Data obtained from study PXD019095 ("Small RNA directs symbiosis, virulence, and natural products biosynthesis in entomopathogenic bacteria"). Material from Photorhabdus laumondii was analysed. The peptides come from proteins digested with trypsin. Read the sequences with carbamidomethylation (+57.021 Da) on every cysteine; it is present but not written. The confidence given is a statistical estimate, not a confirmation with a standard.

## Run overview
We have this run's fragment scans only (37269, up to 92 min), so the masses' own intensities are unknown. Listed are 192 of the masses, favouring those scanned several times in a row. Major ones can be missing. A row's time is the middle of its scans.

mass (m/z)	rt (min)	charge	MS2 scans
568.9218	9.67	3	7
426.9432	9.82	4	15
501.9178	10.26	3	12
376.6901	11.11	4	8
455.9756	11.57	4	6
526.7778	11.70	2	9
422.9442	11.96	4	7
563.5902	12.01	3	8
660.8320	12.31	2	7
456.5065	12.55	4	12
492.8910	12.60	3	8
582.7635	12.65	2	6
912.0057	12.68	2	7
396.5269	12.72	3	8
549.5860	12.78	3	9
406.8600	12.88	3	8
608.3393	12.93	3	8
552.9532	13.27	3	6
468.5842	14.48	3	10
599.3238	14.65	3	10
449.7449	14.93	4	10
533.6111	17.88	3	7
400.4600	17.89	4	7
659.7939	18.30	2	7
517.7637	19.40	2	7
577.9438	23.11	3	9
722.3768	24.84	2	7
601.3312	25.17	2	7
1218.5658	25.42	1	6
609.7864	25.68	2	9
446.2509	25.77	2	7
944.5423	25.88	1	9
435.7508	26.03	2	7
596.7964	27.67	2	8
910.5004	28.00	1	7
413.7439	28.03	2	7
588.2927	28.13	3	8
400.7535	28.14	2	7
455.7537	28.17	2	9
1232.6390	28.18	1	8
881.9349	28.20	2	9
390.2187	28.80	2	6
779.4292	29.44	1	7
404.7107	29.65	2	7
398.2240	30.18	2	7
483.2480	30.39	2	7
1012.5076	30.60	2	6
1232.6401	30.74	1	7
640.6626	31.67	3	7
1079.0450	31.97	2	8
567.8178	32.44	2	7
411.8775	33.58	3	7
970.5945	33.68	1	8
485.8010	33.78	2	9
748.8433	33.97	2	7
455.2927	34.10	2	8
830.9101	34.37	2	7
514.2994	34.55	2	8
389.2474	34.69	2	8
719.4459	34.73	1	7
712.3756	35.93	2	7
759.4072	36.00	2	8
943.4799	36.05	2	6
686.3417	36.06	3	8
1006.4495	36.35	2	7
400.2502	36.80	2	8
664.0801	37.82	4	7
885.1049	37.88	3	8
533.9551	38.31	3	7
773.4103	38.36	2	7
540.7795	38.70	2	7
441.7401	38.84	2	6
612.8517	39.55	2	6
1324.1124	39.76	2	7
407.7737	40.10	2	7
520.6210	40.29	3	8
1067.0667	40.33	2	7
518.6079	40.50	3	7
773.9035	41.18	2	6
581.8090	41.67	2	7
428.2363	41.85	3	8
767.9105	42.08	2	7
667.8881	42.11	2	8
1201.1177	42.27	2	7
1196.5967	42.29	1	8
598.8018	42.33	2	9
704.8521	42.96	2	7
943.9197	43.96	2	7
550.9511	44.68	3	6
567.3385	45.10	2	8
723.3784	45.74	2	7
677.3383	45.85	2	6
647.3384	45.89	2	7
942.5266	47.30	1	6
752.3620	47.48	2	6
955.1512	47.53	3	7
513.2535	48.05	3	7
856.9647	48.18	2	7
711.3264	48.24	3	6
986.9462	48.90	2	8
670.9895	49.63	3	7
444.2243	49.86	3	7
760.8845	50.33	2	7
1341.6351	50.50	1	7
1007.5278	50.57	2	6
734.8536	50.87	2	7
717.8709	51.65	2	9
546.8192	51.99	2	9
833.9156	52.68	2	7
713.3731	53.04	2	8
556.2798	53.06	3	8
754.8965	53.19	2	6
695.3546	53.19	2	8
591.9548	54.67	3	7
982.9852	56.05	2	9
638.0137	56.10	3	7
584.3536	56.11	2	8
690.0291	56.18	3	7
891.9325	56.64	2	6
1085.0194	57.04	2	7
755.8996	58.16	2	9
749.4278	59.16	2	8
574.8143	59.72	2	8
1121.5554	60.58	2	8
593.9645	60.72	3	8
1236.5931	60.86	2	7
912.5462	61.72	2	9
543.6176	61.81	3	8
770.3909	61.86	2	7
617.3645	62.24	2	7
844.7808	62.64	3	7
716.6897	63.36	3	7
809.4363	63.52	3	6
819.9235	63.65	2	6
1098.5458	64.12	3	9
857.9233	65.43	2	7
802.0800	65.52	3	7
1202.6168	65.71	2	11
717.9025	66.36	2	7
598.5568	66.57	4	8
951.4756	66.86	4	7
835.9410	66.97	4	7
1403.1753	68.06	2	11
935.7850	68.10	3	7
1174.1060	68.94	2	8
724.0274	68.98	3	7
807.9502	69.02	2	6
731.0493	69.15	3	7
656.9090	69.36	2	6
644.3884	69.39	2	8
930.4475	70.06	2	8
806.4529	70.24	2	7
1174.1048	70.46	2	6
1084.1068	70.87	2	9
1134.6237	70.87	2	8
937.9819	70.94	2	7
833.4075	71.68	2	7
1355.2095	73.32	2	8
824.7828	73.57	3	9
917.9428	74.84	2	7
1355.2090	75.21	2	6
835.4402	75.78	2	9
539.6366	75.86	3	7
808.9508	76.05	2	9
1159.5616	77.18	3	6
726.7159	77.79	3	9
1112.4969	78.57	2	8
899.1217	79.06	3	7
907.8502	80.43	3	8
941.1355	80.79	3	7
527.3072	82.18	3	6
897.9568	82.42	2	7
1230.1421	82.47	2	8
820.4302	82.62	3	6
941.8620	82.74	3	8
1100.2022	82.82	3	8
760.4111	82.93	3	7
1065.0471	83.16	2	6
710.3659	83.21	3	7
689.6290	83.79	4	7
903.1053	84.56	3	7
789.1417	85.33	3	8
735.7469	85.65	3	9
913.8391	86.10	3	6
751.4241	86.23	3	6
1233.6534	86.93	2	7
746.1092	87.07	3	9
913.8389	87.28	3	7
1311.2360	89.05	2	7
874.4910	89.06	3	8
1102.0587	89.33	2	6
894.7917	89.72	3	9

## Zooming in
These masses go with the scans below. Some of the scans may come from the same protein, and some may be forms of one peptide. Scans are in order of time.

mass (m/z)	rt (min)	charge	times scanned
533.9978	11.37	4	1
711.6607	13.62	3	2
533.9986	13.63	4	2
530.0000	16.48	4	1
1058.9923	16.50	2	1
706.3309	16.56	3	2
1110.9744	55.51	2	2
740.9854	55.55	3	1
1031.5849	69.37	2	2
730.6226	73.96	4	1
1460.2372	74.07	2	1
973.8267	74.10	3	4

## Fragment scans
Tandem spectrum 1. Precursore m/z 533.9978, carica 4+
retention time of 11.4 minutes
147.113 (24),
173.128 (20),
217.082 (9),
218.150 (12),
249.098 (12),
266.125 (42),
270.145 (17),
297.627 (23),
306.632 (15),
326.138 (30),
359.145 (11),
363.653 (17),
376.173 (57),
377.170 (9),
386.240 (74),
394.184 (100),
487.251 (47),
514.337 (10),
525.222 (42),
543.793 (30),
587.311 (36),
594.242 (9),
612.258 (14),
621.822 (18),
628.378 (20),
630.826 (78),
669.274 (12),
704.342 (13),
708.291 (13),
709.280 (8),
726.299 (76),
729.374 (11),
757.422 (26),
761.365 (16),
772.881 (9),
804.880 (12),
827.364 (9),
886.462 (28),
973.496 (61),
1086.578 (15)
Putative IDs:
1) HQQMSGGM[Oxidation]SSLSEENKPAAK (prob. 99%)
Protein: Cell division protein FtsZ (ftsZ, A0A6L9JQG4)
Ions assigned: [(147.11, "y1"), (217.08, "int(SE)"), (218.15, "y2"), (249.10, "b2-NH3"), (266.13, "b2"), (297.63, "b5-H2O²⁺"), (306.63, "b5²⁺"), (326.14, "b6-H2O²⁺"), (363.65, "b7²⁺"), (376.17, "b3-H2O"), (377.17, "b3-H2O iso1"), (386.24, "y4"), (394.18, "b3"), (487.25, "y9²⁺"), (514.34, "y5"), (525.22, "b4"), (543.79, "y10²⁺"), (587.31, "y11²⁺"), (594.24, "b5-H2O"), (612.26, "b5"), (621.82, "y12-H2O²⁺"), (628.38, "y6"), (630.83, "y12²⁺"), (669.27, "b6"), (704.34, "y13²⁺"), (708.29, "b7-H2O"), (709.28, "b7-NH3"), (726.30, "b7"), (729.37, "y15-CH4SO²⁺"), (757.42, "y7"), (761.37, "y15²⁺"), (772.88, "y16-CH4SO²⁺"), (804.88, "y16²⁺"), (886.46, "y8"), (973.50, "y9"), (1086.58, "y10")]

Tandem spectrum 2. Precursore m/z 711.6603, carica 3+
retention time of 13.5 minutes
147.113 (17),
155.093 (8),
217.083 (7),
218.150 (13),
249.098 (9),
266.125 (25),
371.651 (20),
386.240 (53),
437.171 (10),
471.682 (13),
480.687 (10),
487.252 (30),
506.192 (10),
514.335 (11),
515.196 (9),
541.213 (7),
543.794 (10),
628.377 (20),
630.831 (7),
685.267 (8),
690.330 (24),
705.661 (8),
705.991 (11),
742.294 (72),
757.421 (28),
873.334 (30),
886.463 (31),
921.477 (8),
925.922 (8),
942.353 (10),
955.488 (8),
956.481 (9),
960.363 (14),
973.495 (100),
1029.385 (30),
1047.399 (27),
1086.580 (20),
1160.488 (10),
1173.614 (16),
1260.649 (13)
The same neutral mass as scan 1, at another charge, but 2 min later. A modification may sit on another residue here, which would move the fragments between the two sites. The peaks in common include scan 1's y6, y7, y8, y9, y9²⁺, y10, y10²⁺ and y12²⁺.
Putative IDs:
1) HQQM[Oxidation]SGGMSSLSEENKPAAK (prob. 99%)
Protein: Cell division protein FtsZ (ftsZ, A0A6L9JQG4)
Ions assigned: [(147.11, "y1"), (217.08, "int(SE)"), (218.15, "y2"), (249.10, "b2-NH3"), (266.13, "b2"), (371.65, "b7²⁺"), (386.24, "y4"), (437.17, "b8²⁺"), (471.68, "b9-H2O²⁺"), (480.69, "b9²⁺"), (487.25, "y9²⁺"), (514.34, "y5"), (515.20, "b10-H2O²⁺"), (543.79, "y10²⁺"), (628.38, "y6"), (630.83, "y12²⁺"), (685.27, "b6"), (690.33, "p-CH4SO³⁺"), (705.66, "p-H2O³⁺"), (705.99, "p-NH3³⁺"), (742.29, "b7"), (757.42, "y7"), (873.33, "b8"), (886.46, "y8"), (925.92, "y18-NH3²⁺"), (942.35, "b9-H2O"), (955.49, "y9-H2O"), (960.36, "b9"), (973.50, "y9"), (1029.39, "b10-H2O"), (1047.40, "b10"), (1086.58, "y10"), (1160.49, "b11"), (1173.61, "y11"), (1260.65, "y12")]

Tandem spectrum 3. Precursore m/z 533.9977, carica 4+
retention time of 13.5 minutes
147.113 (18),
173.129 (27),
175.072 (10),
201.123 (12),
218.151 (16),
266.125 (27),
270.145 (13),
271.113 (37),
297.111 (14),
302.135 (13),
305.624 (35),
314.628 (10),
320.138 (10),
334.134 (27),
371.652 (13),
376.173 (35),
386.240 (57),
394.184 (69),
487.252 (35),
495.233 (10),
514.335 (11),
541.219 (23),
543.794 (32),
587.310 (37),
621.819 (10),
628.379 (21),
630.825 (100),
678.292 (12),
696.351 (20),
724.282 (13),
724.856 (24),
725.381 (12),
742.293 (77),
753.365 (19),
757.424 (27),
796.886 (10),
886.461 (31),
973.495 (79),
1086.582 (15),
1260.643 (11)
The same precursor as scan 1, but 2 min later. A modification may sit on another residue here, which would move the fragments between the two sites. Recurring here: scan 1's y7, y8, y9, y9²⁺, y10, y10²⁺, y11²⁺ and y12²⁺.
Putative IDs:
1) HQQM[Oxidation]SGGMSSLSEENKPAAK (prob. 99%)
Protein: Cell division protein FtsZ (ftsZ, A0A6L9JQG4)
Ions assigned: [(147.11, "y1"), (175.07, "int(SS)"), (201.12, "y2-NH3"), (218.15, "y2"), (266.13, "b2"), (271.11, "b4²⁺"), (305.62, "b5-H2O²⁺"), (314.63, "b5²⁺"), (334.13, "b6-H2O²⁺"), (371.65, "b7²⁺"), (376.17, "b3-H2O"), (386.24, "y4"), (394.18, "b3"), (487.25, "y9²⁺"), (514.34, "y5"), (541.22, "b4"), (543.79, "y10²⁺"), (587.31, "y11²⁺"), (621.82, "y12-H2O²⁺"), (628.38, "y6"), (630.83, "y12²⁺"), (678.29, "b7-CH4SO"), (696.35, "y13²⁺"), (724.28, "b7-H2O"), (724.86, "y14²⁺"), (742.29, "b7"), (753.37, "y15²⁺"), (757.42, "y7"), (796.89, "y16²⁺"), (886.46, "y8"), (973.50, "y9"), (1086.58, "y10"), (1260.64, "y12")]

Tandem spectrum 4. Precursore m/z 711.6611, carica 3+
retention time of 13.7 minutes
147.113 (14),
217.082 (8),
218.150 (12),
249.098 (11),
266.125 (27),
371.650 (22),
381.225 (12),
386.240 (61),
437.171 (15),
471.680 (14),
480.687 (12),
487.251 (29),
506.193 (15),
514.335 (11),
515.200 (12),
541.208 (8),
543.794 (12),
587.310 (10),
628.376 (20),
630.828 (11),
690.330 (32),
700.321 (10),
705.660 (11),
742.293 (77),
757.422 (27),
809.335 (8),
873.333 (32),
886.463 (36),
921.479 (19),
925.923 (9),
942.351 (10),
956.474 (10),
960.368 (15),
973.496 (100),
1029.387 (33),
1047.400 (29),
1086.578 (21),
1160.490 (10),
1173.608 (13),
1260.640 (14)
The same neutral mass as scan 3, in a different charge state and at about the same time. Shared peaks include scan 3's y8, y9, y9²⁺, y10, y10²⁺, y11²⁺, y12 and y12²⁺.
Putative IDs:
1) HQQM[Oxidation]SGGMSSLSEENKPAAK (prob. 98%)
Protein: Cell division protein FtsZ (ftsZ, A0A6L9JQG4)
Ions assigned: [(147.11, "y1"), (217.08, "int(SE)"), (218.15, "y2"), (249.10, "b2-NH3"), (266.13, "b2"), (371.65, "b7²⁺"), (386.24, "y4"), (437.17, "b8²⁺"), (471.68, "b9-H2O²⁺"), (480.69, "b9²⁺"), (487.25, "y9²⁺"), (514.34, "y5"), (515.20, "b10-H2O²⁺"), (543.79, "y10²⁺"), (587.31, "y11²⁺"), (628.38, "y6"), (630.83, "y12²⁺"), (690.33, "p-CH4SO³⁺"), (705.66, "p-H2O³⁺"), (742.29, "b7"), (757.42, "y7"), (809.34, "b8-CH4SO"), (873.33, "b8"), (886.46, "y8"), (925.92, "y18-NH3²⁺"), (942.35, "b9-H2O"), (956.47, "y9-NH3"), (960.37, "b9"), (973.50, "y9"), (1029.39, "b10-H2O"), (1047.40, "b10"), (1086.58, "y10"), (1160.49, "b11"), (1173.61, "y11"), (1260.64, "y12")]

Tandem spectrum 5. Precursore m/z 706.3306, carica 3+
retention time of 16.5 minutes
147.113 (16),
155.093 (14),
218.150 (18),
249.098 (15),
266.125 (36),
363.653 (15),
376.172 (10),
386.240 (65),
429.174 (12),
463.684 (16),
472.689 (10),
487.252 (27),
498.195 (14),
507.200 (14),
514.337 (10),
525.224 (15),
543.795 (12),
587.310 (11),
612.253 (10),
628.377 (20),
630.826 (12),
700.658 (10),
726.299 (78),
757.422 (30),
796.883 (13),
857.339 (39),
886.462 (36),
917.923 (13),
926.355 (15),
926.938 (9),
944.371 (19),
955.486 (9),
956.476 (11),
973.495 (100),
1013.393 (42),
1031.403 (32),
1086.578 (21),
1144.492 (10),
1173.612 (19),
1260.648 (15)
Against scan 2, the neutral mass is about 15.99 Da lighter. Recurring here: scan 2's y8, y9, y9²⁺, y10, y10²⁺, y11, y12 and y12²⁺. Shifted by that mass, divided by the ion's charge: scan 2's b7 to 726.30, b7²⁺ to 363.65, b8 to 857.34, b8²⁺ to 429.17, b9 to 944.37.
Putative IDs:
1) HQQMSGGMSSLSEENKPAAK (prob. 99%)
Protein: Cell division protein FtsZ (ftsZ, A0A6L9JQG4)
Ions assigned: [(147.11, "y1"), (218.15, "y2"), (249.10, "b2-NH3"), (266.13, "b2"), (363.65, "b7²⁺"), (376.17, "b3-H2O"), (386.24, "y4"), (429.17, "b8²⁺"), (463.68, "b9-H2O²⁺"), (472.69, "b9²⁺"), (487.25, "y9²⁺"), (514.34, "y5"), (525.22, "b4"), (543.80, "y10²⁺"), (587.31, "y11²⁺"), (612.25, "b5"), (628.38, "y6"), (630.83, "y12²⁺"), (700.66, "p-NH3³⁺"), (726.30, "b7"), (757.42, "y7"), (796.88, "y16²⁺"), (857.34, "b8"), (886.46, "y8"), (917.92, "y18-NH3²⁺"), (926.36, "b9-H2O"), (944.37, "b9"), (955.49, "y9-H2O"), (956.48, "y9-NH3"), (973.50, "y9"), (1013.39, "b10-H2O"), (1031.40, "b10"), (1086.58, "y10"), (1144.49, "b11"), (1173.61, "y11"), (1260.65, "y12")]

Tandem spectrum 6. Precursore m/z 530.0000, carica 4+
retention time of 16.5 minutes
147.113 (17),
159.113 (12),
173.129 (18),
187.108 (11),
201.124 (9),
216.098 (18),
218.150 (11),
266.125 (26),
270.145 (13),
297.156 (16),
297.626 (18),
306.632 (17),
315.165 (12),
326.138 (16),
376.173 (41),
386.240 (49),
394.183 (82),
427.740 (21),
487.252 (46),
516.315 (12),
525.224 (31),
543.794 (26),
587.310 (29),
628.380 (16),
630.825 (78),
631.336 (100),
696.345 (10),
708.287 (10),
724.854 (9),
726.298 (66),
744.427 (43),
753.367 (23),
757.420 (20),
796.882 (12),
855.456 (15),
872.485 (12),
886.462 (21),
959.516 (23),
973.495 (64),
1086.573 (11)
Same neutral mass as scan 5, in a different charge state and at about the same time. The peaks in common include that scan's y8, y9, y9²⁺, y10, y10²⁺, y11²⁺, y12²⁺ and y16²⁺.
Putative IDs:
1) HQQMSGGMSSLSEENKPAAK (prob. 99%)
Protein: Cell division protein FtsZ (ftsZ, A0A6L9JQG4)
Ions assigned: [(147.11, "y1"), (201.12, "y2-NH3"), (218.15, "y2"), (266.13, "b2"), (297.63, "b5-H2O²⁺"), (306.63, "b5²⁺"), (326.14, "b6-H2O²⁺"), (376.17, "b3-H2O"), (386.24, "y4"), (394.18, "b3"), (487.25, "y9²⁺"), (525.22, "b4"), (543.79, "y10²⁺"), (587.31, "y11²⁺"), (628.38, "y6"), (630.83, "y12²⁺"), (631.34, "y12²⁺ iso1"), (696.35, "y13²⁺"), (708.29, "b7-H2O"), (724.85, "y14²⁺"), (726.30, "b7"), (753.37, "y15²⁺"), (757.42, "y7"), (796.88, "y16²⁺"), (886.46, "y8"), (973.50, "y9"), (1086.57, "y10")]

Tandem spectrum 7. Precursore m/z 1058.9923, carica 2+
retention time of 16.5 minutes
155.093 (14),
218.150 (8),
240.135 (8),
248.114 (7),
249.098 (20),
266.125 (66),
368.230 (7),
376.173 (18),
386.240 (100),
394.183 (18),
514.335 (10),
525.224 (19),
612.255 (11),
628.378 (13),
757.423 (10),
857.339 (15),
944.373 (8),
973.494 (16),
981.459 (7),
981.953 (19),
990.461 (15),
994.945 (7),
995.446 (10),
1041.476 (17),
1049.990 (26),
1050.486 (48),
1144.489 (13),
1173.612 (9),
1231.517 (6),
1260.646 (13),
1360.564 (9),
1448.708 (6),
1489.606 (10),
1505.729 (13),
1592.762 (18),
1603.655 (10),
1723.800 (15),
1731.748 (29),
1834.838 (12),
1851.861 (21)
The same neutral mass as scan 5, at another charge and at about the same time. The peaks in common include scan 5's y2, y4, y5, y6, y7, y9, y11 and y12.
Putative IDs:
1) HQQMSGGMSSLSEENKPAAK (prob. 99%)
Protein: Cell division protein FtsZ (ftsZ, A0A6L9JQG4)
Ions assigned: [(218.15, "y2"), (240.14, "int(PAA)"), (248.11, "b2-H2O"), (249.10, "b2-NH3"), (266.13, "b2"), (368.23, "y4-H2O"), (376.17, "b3-H2O"), (386.24, "y4"), (394.18, "b3"), (514.34, "y5"), (525.22, "b4"), (612.26, "b5"), (628.38, "y6"), (757.42, "y7"), (857.34, "b8"), (944.37, "b9"), (973.49, "y9"), (981.46, "y19-H2O²⁺"), (981.95, "y19-NH3²⁺"), (990.46, "y19²⁺"), (1049.99, "p-H2O²⁺"), (1050.49, "p-NH3²⁺"), (1144.49, "b11"), (1173.61, "y11"), (1231.52, "b12"), (1260.65, "y12"), (1360.56, "b13"), (1448.71, "y14"), (1489.61, "b14"), (1505.73, "y15"), (1592.76, "y16"), (1603.66, "b15"), (1723.80, "y17"), (1731.75, "b16"), (1834.84, "y18-NH3"), (1851.86, "y18")]

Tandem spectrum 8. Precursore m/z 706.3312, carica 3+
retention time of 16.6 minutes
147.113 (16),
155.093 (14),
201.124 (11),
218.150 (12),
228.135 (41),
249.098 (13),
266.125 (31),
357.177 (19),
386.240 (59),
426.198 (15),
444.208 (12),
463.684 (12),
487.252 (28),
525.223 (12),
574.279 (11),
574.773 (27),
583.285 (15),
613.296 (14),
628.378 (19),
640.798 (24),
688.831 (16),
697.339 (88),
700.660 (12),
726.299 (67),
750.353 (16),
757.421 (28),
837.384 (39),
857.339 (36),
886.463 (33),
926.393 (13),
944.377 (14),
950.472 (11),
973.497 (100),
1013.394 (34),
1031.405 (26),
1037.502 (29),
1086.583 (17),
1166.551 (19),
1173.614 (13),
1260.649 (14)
Same neutral mass as scan 6, at another charge and at about the same time. The peaks in common include scan 6's y2, y4, y6, y7, y8, y9, y9²⁺ and y10.
Putative IDs:
1) HQQMSGGMSSLSEENKPAAK (prob. 99%)
Protein: Cell division protein FtsZ (ftsZ, A0A6L9JQG4)
Ions assigned: [(147.11, "y1"), (201.12, "y2-NH3"), (218.15, "y2"), (249.10, "b2-NH3"), (266.13, "b2"), (386.24, "y4"), (463.68, "b9-H2O²⁺"), (487.25, "y9²⁺"), (525.22, "b4"), (628.38, "y6"), (700.66, "p-NH3³⁺"), (726.30, "b7"), (757.42, "y7"), (857.34, "b8"), (886.46, "y8"), (944.38, "b9"), (973.50, "y9"), (1013.39, "b10-H2O"), (1031.41, "b10"), (1086.58, "y10"), (1173.61, "y11"), (1260.65, "y12")]

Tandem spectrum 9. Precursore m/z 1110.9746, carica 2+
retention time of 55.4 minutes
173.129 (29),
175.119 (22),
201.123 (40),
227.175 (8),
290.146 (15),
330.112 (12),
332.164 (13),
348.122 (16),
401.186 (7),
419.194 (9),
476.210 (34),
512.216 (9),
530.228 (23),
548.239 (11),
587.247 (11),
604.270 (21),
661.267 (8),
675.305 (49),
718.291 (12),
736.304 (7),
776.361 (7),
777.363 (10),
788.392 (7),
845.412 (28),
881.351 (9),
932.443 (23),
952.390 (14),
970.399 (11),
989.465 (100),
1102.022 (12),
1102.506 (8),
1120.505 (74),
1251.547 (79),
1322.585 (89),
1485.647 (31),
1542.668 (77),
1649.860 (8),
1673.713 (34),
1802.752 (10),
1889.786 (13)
Putative IDs:
1) TVMSEMGYAMMGSGIAQGEDR (prob. 99%)
Protein: Cell division protein FtsZ (ftsZ, A0A6L9JQG4)
Ions assigned: [(173.13, "a2"), (175.12, "y1"), (201.12, "b2"), (290.15, "y2"), (330.11, "int(MSE-H2O)"), (332.16, "b3"), (348.12, "int(MSE)"), (401.19, "b4-H2O"), (419.19, "b4"), (476.21, "y4"), (530.23, "b5-H2O"), (548.24, "b5"), (587.25, "y5-NH3"), (604.27, "y5"), (661.27, "b6-H2O"), (675.31, "y6"), (718.29, "b7-H2O"), (736.30, "b7"), (788.39, "y7"), (845.41, "y8"), (881.35, "b8-H2O"), (932.44, "y9"), (952.39, "b9-H2O"), (970.40, "b9"), (989.47, "y10"), (1120.51, "y11"), (1251.55, "y12"), (1322.59, "y13"), (1485.65, "y14"), (1542.67, "y15"), (1673.71, "y16"), (1802.75, "b18"), (1889.79, "y18")]

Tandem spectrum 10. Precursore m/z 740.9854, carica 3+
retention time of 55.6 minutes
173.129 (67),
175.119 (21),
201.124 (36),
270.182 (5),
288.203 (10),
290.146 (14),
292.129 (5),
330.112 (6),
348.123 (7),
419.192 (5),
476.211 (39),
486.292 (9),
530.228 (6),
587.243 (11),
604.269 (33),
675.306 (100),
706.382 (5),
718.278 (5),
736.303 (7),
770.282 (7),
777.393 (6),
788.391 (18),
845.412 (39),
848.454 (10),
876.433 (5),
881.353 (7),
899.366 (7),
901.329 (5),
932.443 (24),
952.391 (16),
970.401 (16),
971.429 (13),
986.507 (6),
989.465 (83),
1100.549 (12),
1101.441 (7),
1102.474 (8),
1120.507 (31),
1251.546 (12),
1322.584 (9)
Same neutral mass as scan 9, in a different charge state and at about the same time. Recurring here: that scan's y6, y7, y8, y9, y10, y11, y12 and y13.
Putative IDs:
1) TVMSEMGYAMMGSGIAQGEDR (prob. 99%)
Protein: Cell division protein FtsZ (ftsZ, A0A6L9JQG4)
Ions assigned: [(173.13, "a2"), (175.12, "y1"), (201.12, "b2"), (290.15, "y2"), (292.13, "int(GYA)"), (330.11, "int(MSE-H2O)"), (348.12, "int(MSE)"), (419.19, "b4"), (476.21, "y4"), (530.23, "b5-H2O"), (587.24, "y5-NH3"), (604.27, "y5"), (675.31, "y6"), (736.30, "b7"), (788.39, "y7"), (845.41, "y8"), (881.35, "b8-H2O"), (899.37, "b8"), (932.44, "y9"), (952.39, "b9-H2O"), (970.40, "b9"), (989.47, "y10"), (1101.44, "b10"), (1120.51, "y11"), (1251.55, "y12"), (1322.58, "y13")]

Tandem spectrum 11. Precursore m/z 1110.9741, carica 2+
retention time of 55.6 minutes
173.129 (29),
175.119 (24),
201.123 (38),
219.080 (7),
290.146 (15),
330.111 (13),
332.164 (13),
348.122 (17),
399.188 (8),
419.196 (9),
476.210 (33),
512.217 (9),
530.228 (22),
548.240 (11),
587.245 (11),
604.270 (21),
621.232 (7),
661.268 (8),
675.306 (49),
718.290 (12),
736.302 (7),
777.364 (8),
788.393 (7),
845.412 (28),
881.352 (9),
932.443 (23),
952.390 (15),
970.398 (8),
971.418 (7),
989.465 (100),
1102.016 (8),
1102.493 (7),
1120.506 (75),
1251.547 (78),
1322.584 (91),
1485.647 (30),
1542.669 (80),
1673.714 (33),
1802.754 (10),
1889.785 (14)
Same neutral mass as scan 10, in a different charge state and at about the same time. Shared peaks include scan 10's y6, y7, y8, y9, y10, y11, y12 and y13.
Putative IDs:
1) TVMSEMGYAMMGSGIAQGEDR (prob. 99%)
Protein: Cell division protein FtsZ (ftsZ, A0A6L9JQG4)
Ions assigned: [(173.13, "a2"), (175.12, "y1"), (201.12, "b2"), (219.08, "int(MS)"), (290.15, "y2"), (330.11, "int(MSE-H2O)"), (332.16, "b3"), (348.12, "int(MSE)"), (419.20, "b4"), (476.21, "y4"), (530.23, "b5-H2O"), (548.24, "b5"), (587.25, "y5-NH3"), (604.27, "y5"), (661.27, "b6-H2O"), (675.31, "y6"), (718.29, "b7-H2O"), (736.30, "b7"), (788.39, "y7"), (845.41, "y8"), (881.35, "b8-H2O"), (932.44, "y9"), (952.39, "b9-H2O"), (970.40, "b9"), (989.47, "y10"), (1120.51, "y11"), (1251.55, "y12"), (1322.58, "y13"), (1485.65, "y14"), (1542.67, "y15"), (1673.71, "y16"), (1802.75, "b18"), (1889.79, "y18")]

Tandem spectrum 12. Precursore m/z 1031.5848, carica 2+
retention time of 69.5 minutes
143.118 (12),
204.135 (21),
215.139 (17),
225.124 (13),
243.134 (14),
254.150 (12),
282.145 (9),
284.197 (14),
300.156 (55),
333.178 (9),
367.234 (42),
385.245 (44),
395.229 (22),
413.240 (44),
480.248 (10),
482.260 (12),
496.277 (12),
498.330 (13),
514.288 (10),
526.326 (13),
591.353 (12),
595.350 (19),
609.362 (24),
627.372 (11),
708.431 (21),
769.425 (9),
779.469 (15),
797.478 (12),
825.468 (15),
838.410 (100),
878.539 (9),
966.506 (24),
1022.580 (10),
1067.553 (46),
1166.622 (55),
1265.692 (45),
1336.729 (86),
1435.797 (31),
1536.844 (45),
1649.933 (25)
Putative IDs:
1) ELGILTVAVVTKPFNFEGK (prob. 99%)
Protein: Cell division protein FtsZ (ftsZ, A0A6L9JQG4)
Ions assigned: [(204.14, "y2"), (215.14, "a2"), (225.12, "b2-H2O"), (243.13, "b2"), (282.15, "b3-H2O"), (284.20, "int(LGI)"), (300.16, "b3"), (333.18, "y3"), (385.25, "a4"), (395.23, "b4-H2O"), (413.24, "b4"), (480.25, "y4"), (498.33, "a5"), (526.33, "b5"), (609.36, "b6-H2O"), (627.37, "b6"), (708.43, "b7-H2O"), (779.47, "b8-H2O"), (797.48, "b8"), (825.47, "y15²⁺"), (838.41, "y7"), (878.54, "b9-H2O"), (966.51, "y8"), (1022.58, "p-H2O²⁺"), (1067.55, "y9"), (1166.62, "y10"), (1265.69, "y11"), (1336.73, "y12"), (1435.80, "y13"), (1536.84, "y14"), (1649.93, "y15")]

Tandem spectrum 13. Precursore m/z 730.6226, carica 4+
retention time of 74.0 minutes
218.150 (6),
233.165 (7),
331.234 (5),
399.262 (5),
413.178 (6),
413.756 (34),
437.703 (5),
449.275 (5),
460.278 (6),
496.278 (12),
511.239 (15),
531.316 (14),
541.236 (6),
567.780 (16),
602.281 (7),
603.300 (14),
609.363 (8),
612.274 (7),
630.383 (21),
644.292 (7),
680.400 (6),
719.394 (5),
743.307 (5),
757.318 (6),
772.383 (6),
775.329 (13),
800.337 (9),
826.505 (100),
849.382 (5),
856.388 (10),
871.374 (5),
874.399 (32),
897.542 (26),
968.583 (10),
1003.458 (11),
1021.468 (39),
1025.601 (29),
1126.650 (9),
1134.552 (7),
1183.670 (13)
Putative IDs:
1) TALDGADMVFIAAGMGGGTGTGAAPVVAEIAK (prob. 99%)
Protein: Cell division protein FtsZ (ftsZ, A0A6L9JQG4)
Ions assigned: [(218.15, "y2"), (331.23, "y3"), (413.76, "y8²⁺"), (449.28, "y9²⁺"), (460.28, "y4"), (496.28, "int(PVVAE)"), (531.32, "y5"), (609.36, "int(PVVAEI)"), (630.38, "y6"), (644.29, "b7"), (719.39, "y17-H2O²⁺"), (757.32, "b8-H2O"), (775.33, "b8"), (826.51, "y8"), (856.39, "b9-H2O"), (874.40, "b9"), (897.54, "y9"), (968.58, "y10"), (1003.46, "b10-H2O"), (1021.47, "b10"), (1025.60, "y11"), (1126.65, "y12"), (1134.55, "b11"), (1183.67, "y13")]

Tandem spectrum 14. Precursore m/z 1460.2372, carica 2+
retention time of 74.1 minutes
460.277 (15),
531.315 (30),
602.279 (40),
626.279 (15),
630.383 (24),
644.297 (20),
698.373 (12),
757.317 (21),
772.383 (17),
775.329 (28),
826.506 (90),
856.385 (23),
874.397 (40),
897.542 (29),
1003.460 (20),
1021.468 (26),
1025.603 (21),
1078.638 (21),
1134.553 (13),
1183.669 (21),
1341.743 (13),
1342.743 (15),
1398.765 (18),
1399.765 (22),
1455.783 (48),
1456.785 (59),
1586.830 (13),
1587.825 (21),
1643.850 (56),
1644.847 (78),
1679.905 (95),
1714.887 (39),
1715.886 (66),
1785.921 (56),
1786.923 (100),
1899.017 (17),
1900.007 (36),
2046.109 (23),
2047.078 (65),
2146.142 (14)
Same neutral mass as scan 13, in a different charge state and at about the same time. The peaks in common include that scan's b11, y4, y5, y6, y8, y9, y11 and y13.
Putative IDs:
1) TALDGADMVFIAAGMGGGTGTGAAPVVAEIAK (prob. 99%)
Protein: Cell division protein FtsZ (ftsZ, A0A6L9JQG4)
Ions assigned: [(460.28, "y4"), (531.32, "y5"), (626.28, "b7-H2O"), (630.38, "y6"), (644.30, "b7"), (757.32, "b8-H2O"), (775.33, "b8"), (826.51, "y8"), (856.39, "b9-H2O"), (874.40, "b9"), (897.54, "y9"), (1003.46, "b10-H2O"), (1021.47, "b10"), (1025.60, "y11"), (1134.55, "b11"), (1183.67, "y13"), (1341.74, "y15"), (1342.74, "y15 iso1"), (1398.77, "y16"), (1399.77, "y16 iso1"), (1455.78, "y17"), (1456.79, "y17 iso1"), (1586.83, "y18"), (1587.83, "y18 iso1"), (1643.85, "y19"), (1644.85, "y19 iso1"), (1714.89, "y20"), (1715.89, "y20 iso1"), (1785.92, "y21"), (1786.92, "y21 iso1"), (1899.02, "y22"), (1900.01, "y22 iso1")]

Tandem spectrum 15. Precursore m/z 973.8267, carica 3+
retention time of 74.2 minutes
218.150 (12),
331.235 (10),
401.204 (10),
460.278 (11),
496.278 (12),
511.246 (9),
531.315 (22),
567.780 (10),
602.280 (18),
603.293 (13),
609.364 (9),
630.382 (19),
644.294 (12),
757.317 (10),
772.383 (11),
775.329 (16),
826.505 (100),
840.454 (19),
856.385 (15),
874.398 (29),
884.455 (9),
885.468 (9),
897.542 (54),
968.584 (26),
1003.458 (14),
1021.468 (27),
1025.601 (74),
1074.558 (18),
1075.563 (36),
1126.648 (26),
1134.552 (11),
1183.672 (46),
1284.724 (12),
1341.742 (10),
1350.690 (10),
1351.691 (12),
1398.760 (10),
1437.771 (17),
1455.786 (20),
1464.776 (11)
Same neutral mass as scan 14, in a different charge state and at about the same time. The peaks in common include that scan's y6, y8, y9, y11, y13, y15, y16 and y17.
Putative IDs:
1) TALDGADMVFIAAGMGGGTGTGAAPVVAEIAK (prob. 99%)
Protein: Cell division protein FtsZ (ftsZ, A0A6L9JQG4)
Ions assigned: [(218.15, "y2"), (331.24, "y3"), (401.20, "b4"), (460.28, "y4"), (496.28, "int(PVVAE)"), (531.32, "y5"), (609.36, "int(PVVAEI)"), (630.38, "y6"), (644.29, "b7"), (757.32, "b8-H2O"), (775.33, "b8"), (826.51, "y8"), (856.39, "b9-H2O"), (874.40, "b9"), (884.46, "y21-H2O²⁺"), (897.54, "y9"), (968.58, "y10"), (1003.46, "b10-H2O"), (1021.47, "b10"), (1025.60, "y11"), (1126.65, "y12"), (1134.55, "b11"), (1183.67, "y13"), (1284.72, "y14"), (1341.74, "y15"), (1398.76, "y16"), (1437.77, "y17-H2O"), (1455.79, "y17")]

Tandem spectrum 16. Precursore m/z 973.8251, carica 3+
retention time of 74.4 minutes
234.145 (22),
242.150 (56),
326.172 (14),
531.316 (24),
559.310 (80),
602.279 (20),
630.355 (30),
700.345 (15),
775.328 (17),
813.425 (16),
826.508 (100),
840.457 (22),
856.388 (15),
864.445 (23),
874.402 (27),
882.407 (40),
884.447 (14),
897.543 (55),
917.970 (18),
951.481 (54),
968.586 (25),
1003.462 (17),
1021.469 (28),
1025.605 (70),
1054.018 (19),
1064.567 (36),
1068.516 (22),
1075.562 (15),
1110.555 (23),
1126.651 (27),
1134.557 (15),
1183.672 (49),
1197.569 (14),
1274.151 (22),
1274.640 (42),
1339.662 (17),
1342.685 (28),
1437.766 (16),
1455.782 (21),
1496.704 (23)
Same precursor as scan 15 and at about the same time. Recurring here: that scan's y5, y8, y9, y10, y11, y12, y13 and y17.
Putative IDs:
1) TALDGADMVFIAAGMGGGTGTGAAPVVAEIAK (prob. 90%)
Protein: Cell division protein FtsZ (ftsZ, A0A6L9JQG4)
Ions assigned: [(531.32, "y5"), (775.33, "b8"), (813.43, "y19-H2O²⁺"), (826.51, "y8"), (856.39, "b9-H2O"), (874.40, "b9"), (897.54, "y9"), (968.59, "y10"), (1003.46, "b10-H2O"), (1021.47, "b10"), (1025.61, "y11"), (1064.57, "y24-NH3²⁺"), (1126.65, "y12"), (1134.56, "b11"), (1183.67, "y13"), (1437.77, "y17-H2O"), (1455.78, "y17")]

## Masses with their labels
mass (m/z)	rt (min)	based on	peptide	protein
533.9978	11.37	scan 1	HQQMSGGM[Oxidation]SSLSEENKPAAK	ftsZ
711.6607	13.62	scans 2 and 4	HQQM[Oxidation]SGGMSSLSEENKPAAK	ftsZ
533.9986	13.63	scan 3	HQQM[Oxidation]SGGMSSLSEENKPAAK	ftsZ
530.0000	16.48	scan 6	HQQMSGGMSSLSEENKPAAK	ftsZ
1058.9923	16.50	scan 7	HQQMSGGMSSLSEENKPAAK	ftsZ
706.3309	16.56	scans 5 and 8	HQQMSGGMSSLSEENKPAAK	ftsZ
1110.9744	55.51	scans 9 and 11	TVMSEMGYAMMGSGIAQGEDR	ftsZ
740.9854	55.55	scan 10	TVMSEMGYAMMGSGIAQGEDR	ftsZ
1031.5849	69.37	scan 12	ELGILTVAVVTKPFNFEGK	ftsZ
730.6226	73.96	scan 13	TALDGADMVFIAAGMGGGTGTGAAPVVAEIAK	ftsZ
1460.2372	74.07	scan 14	TALDGADMVFIAAGMGGGTGTGAAPVVAEIAK	ftsZ
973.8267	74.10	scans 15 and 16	TALDGADMVFIAAGMGGGTGTGAAPVVAEIAK	ftsZ

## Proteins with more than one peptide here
- Scans 1, 2, 3, 4, 5, 6, 7, 8, 9, 10, 11, 12, 13, 14, 15 and 16: 4 peptides of Cell division protein FtsZ (ftsZ, A0A6L9JQG4). These scans cover residues 90-140, 215-235 and 340-359 of its 386 residues.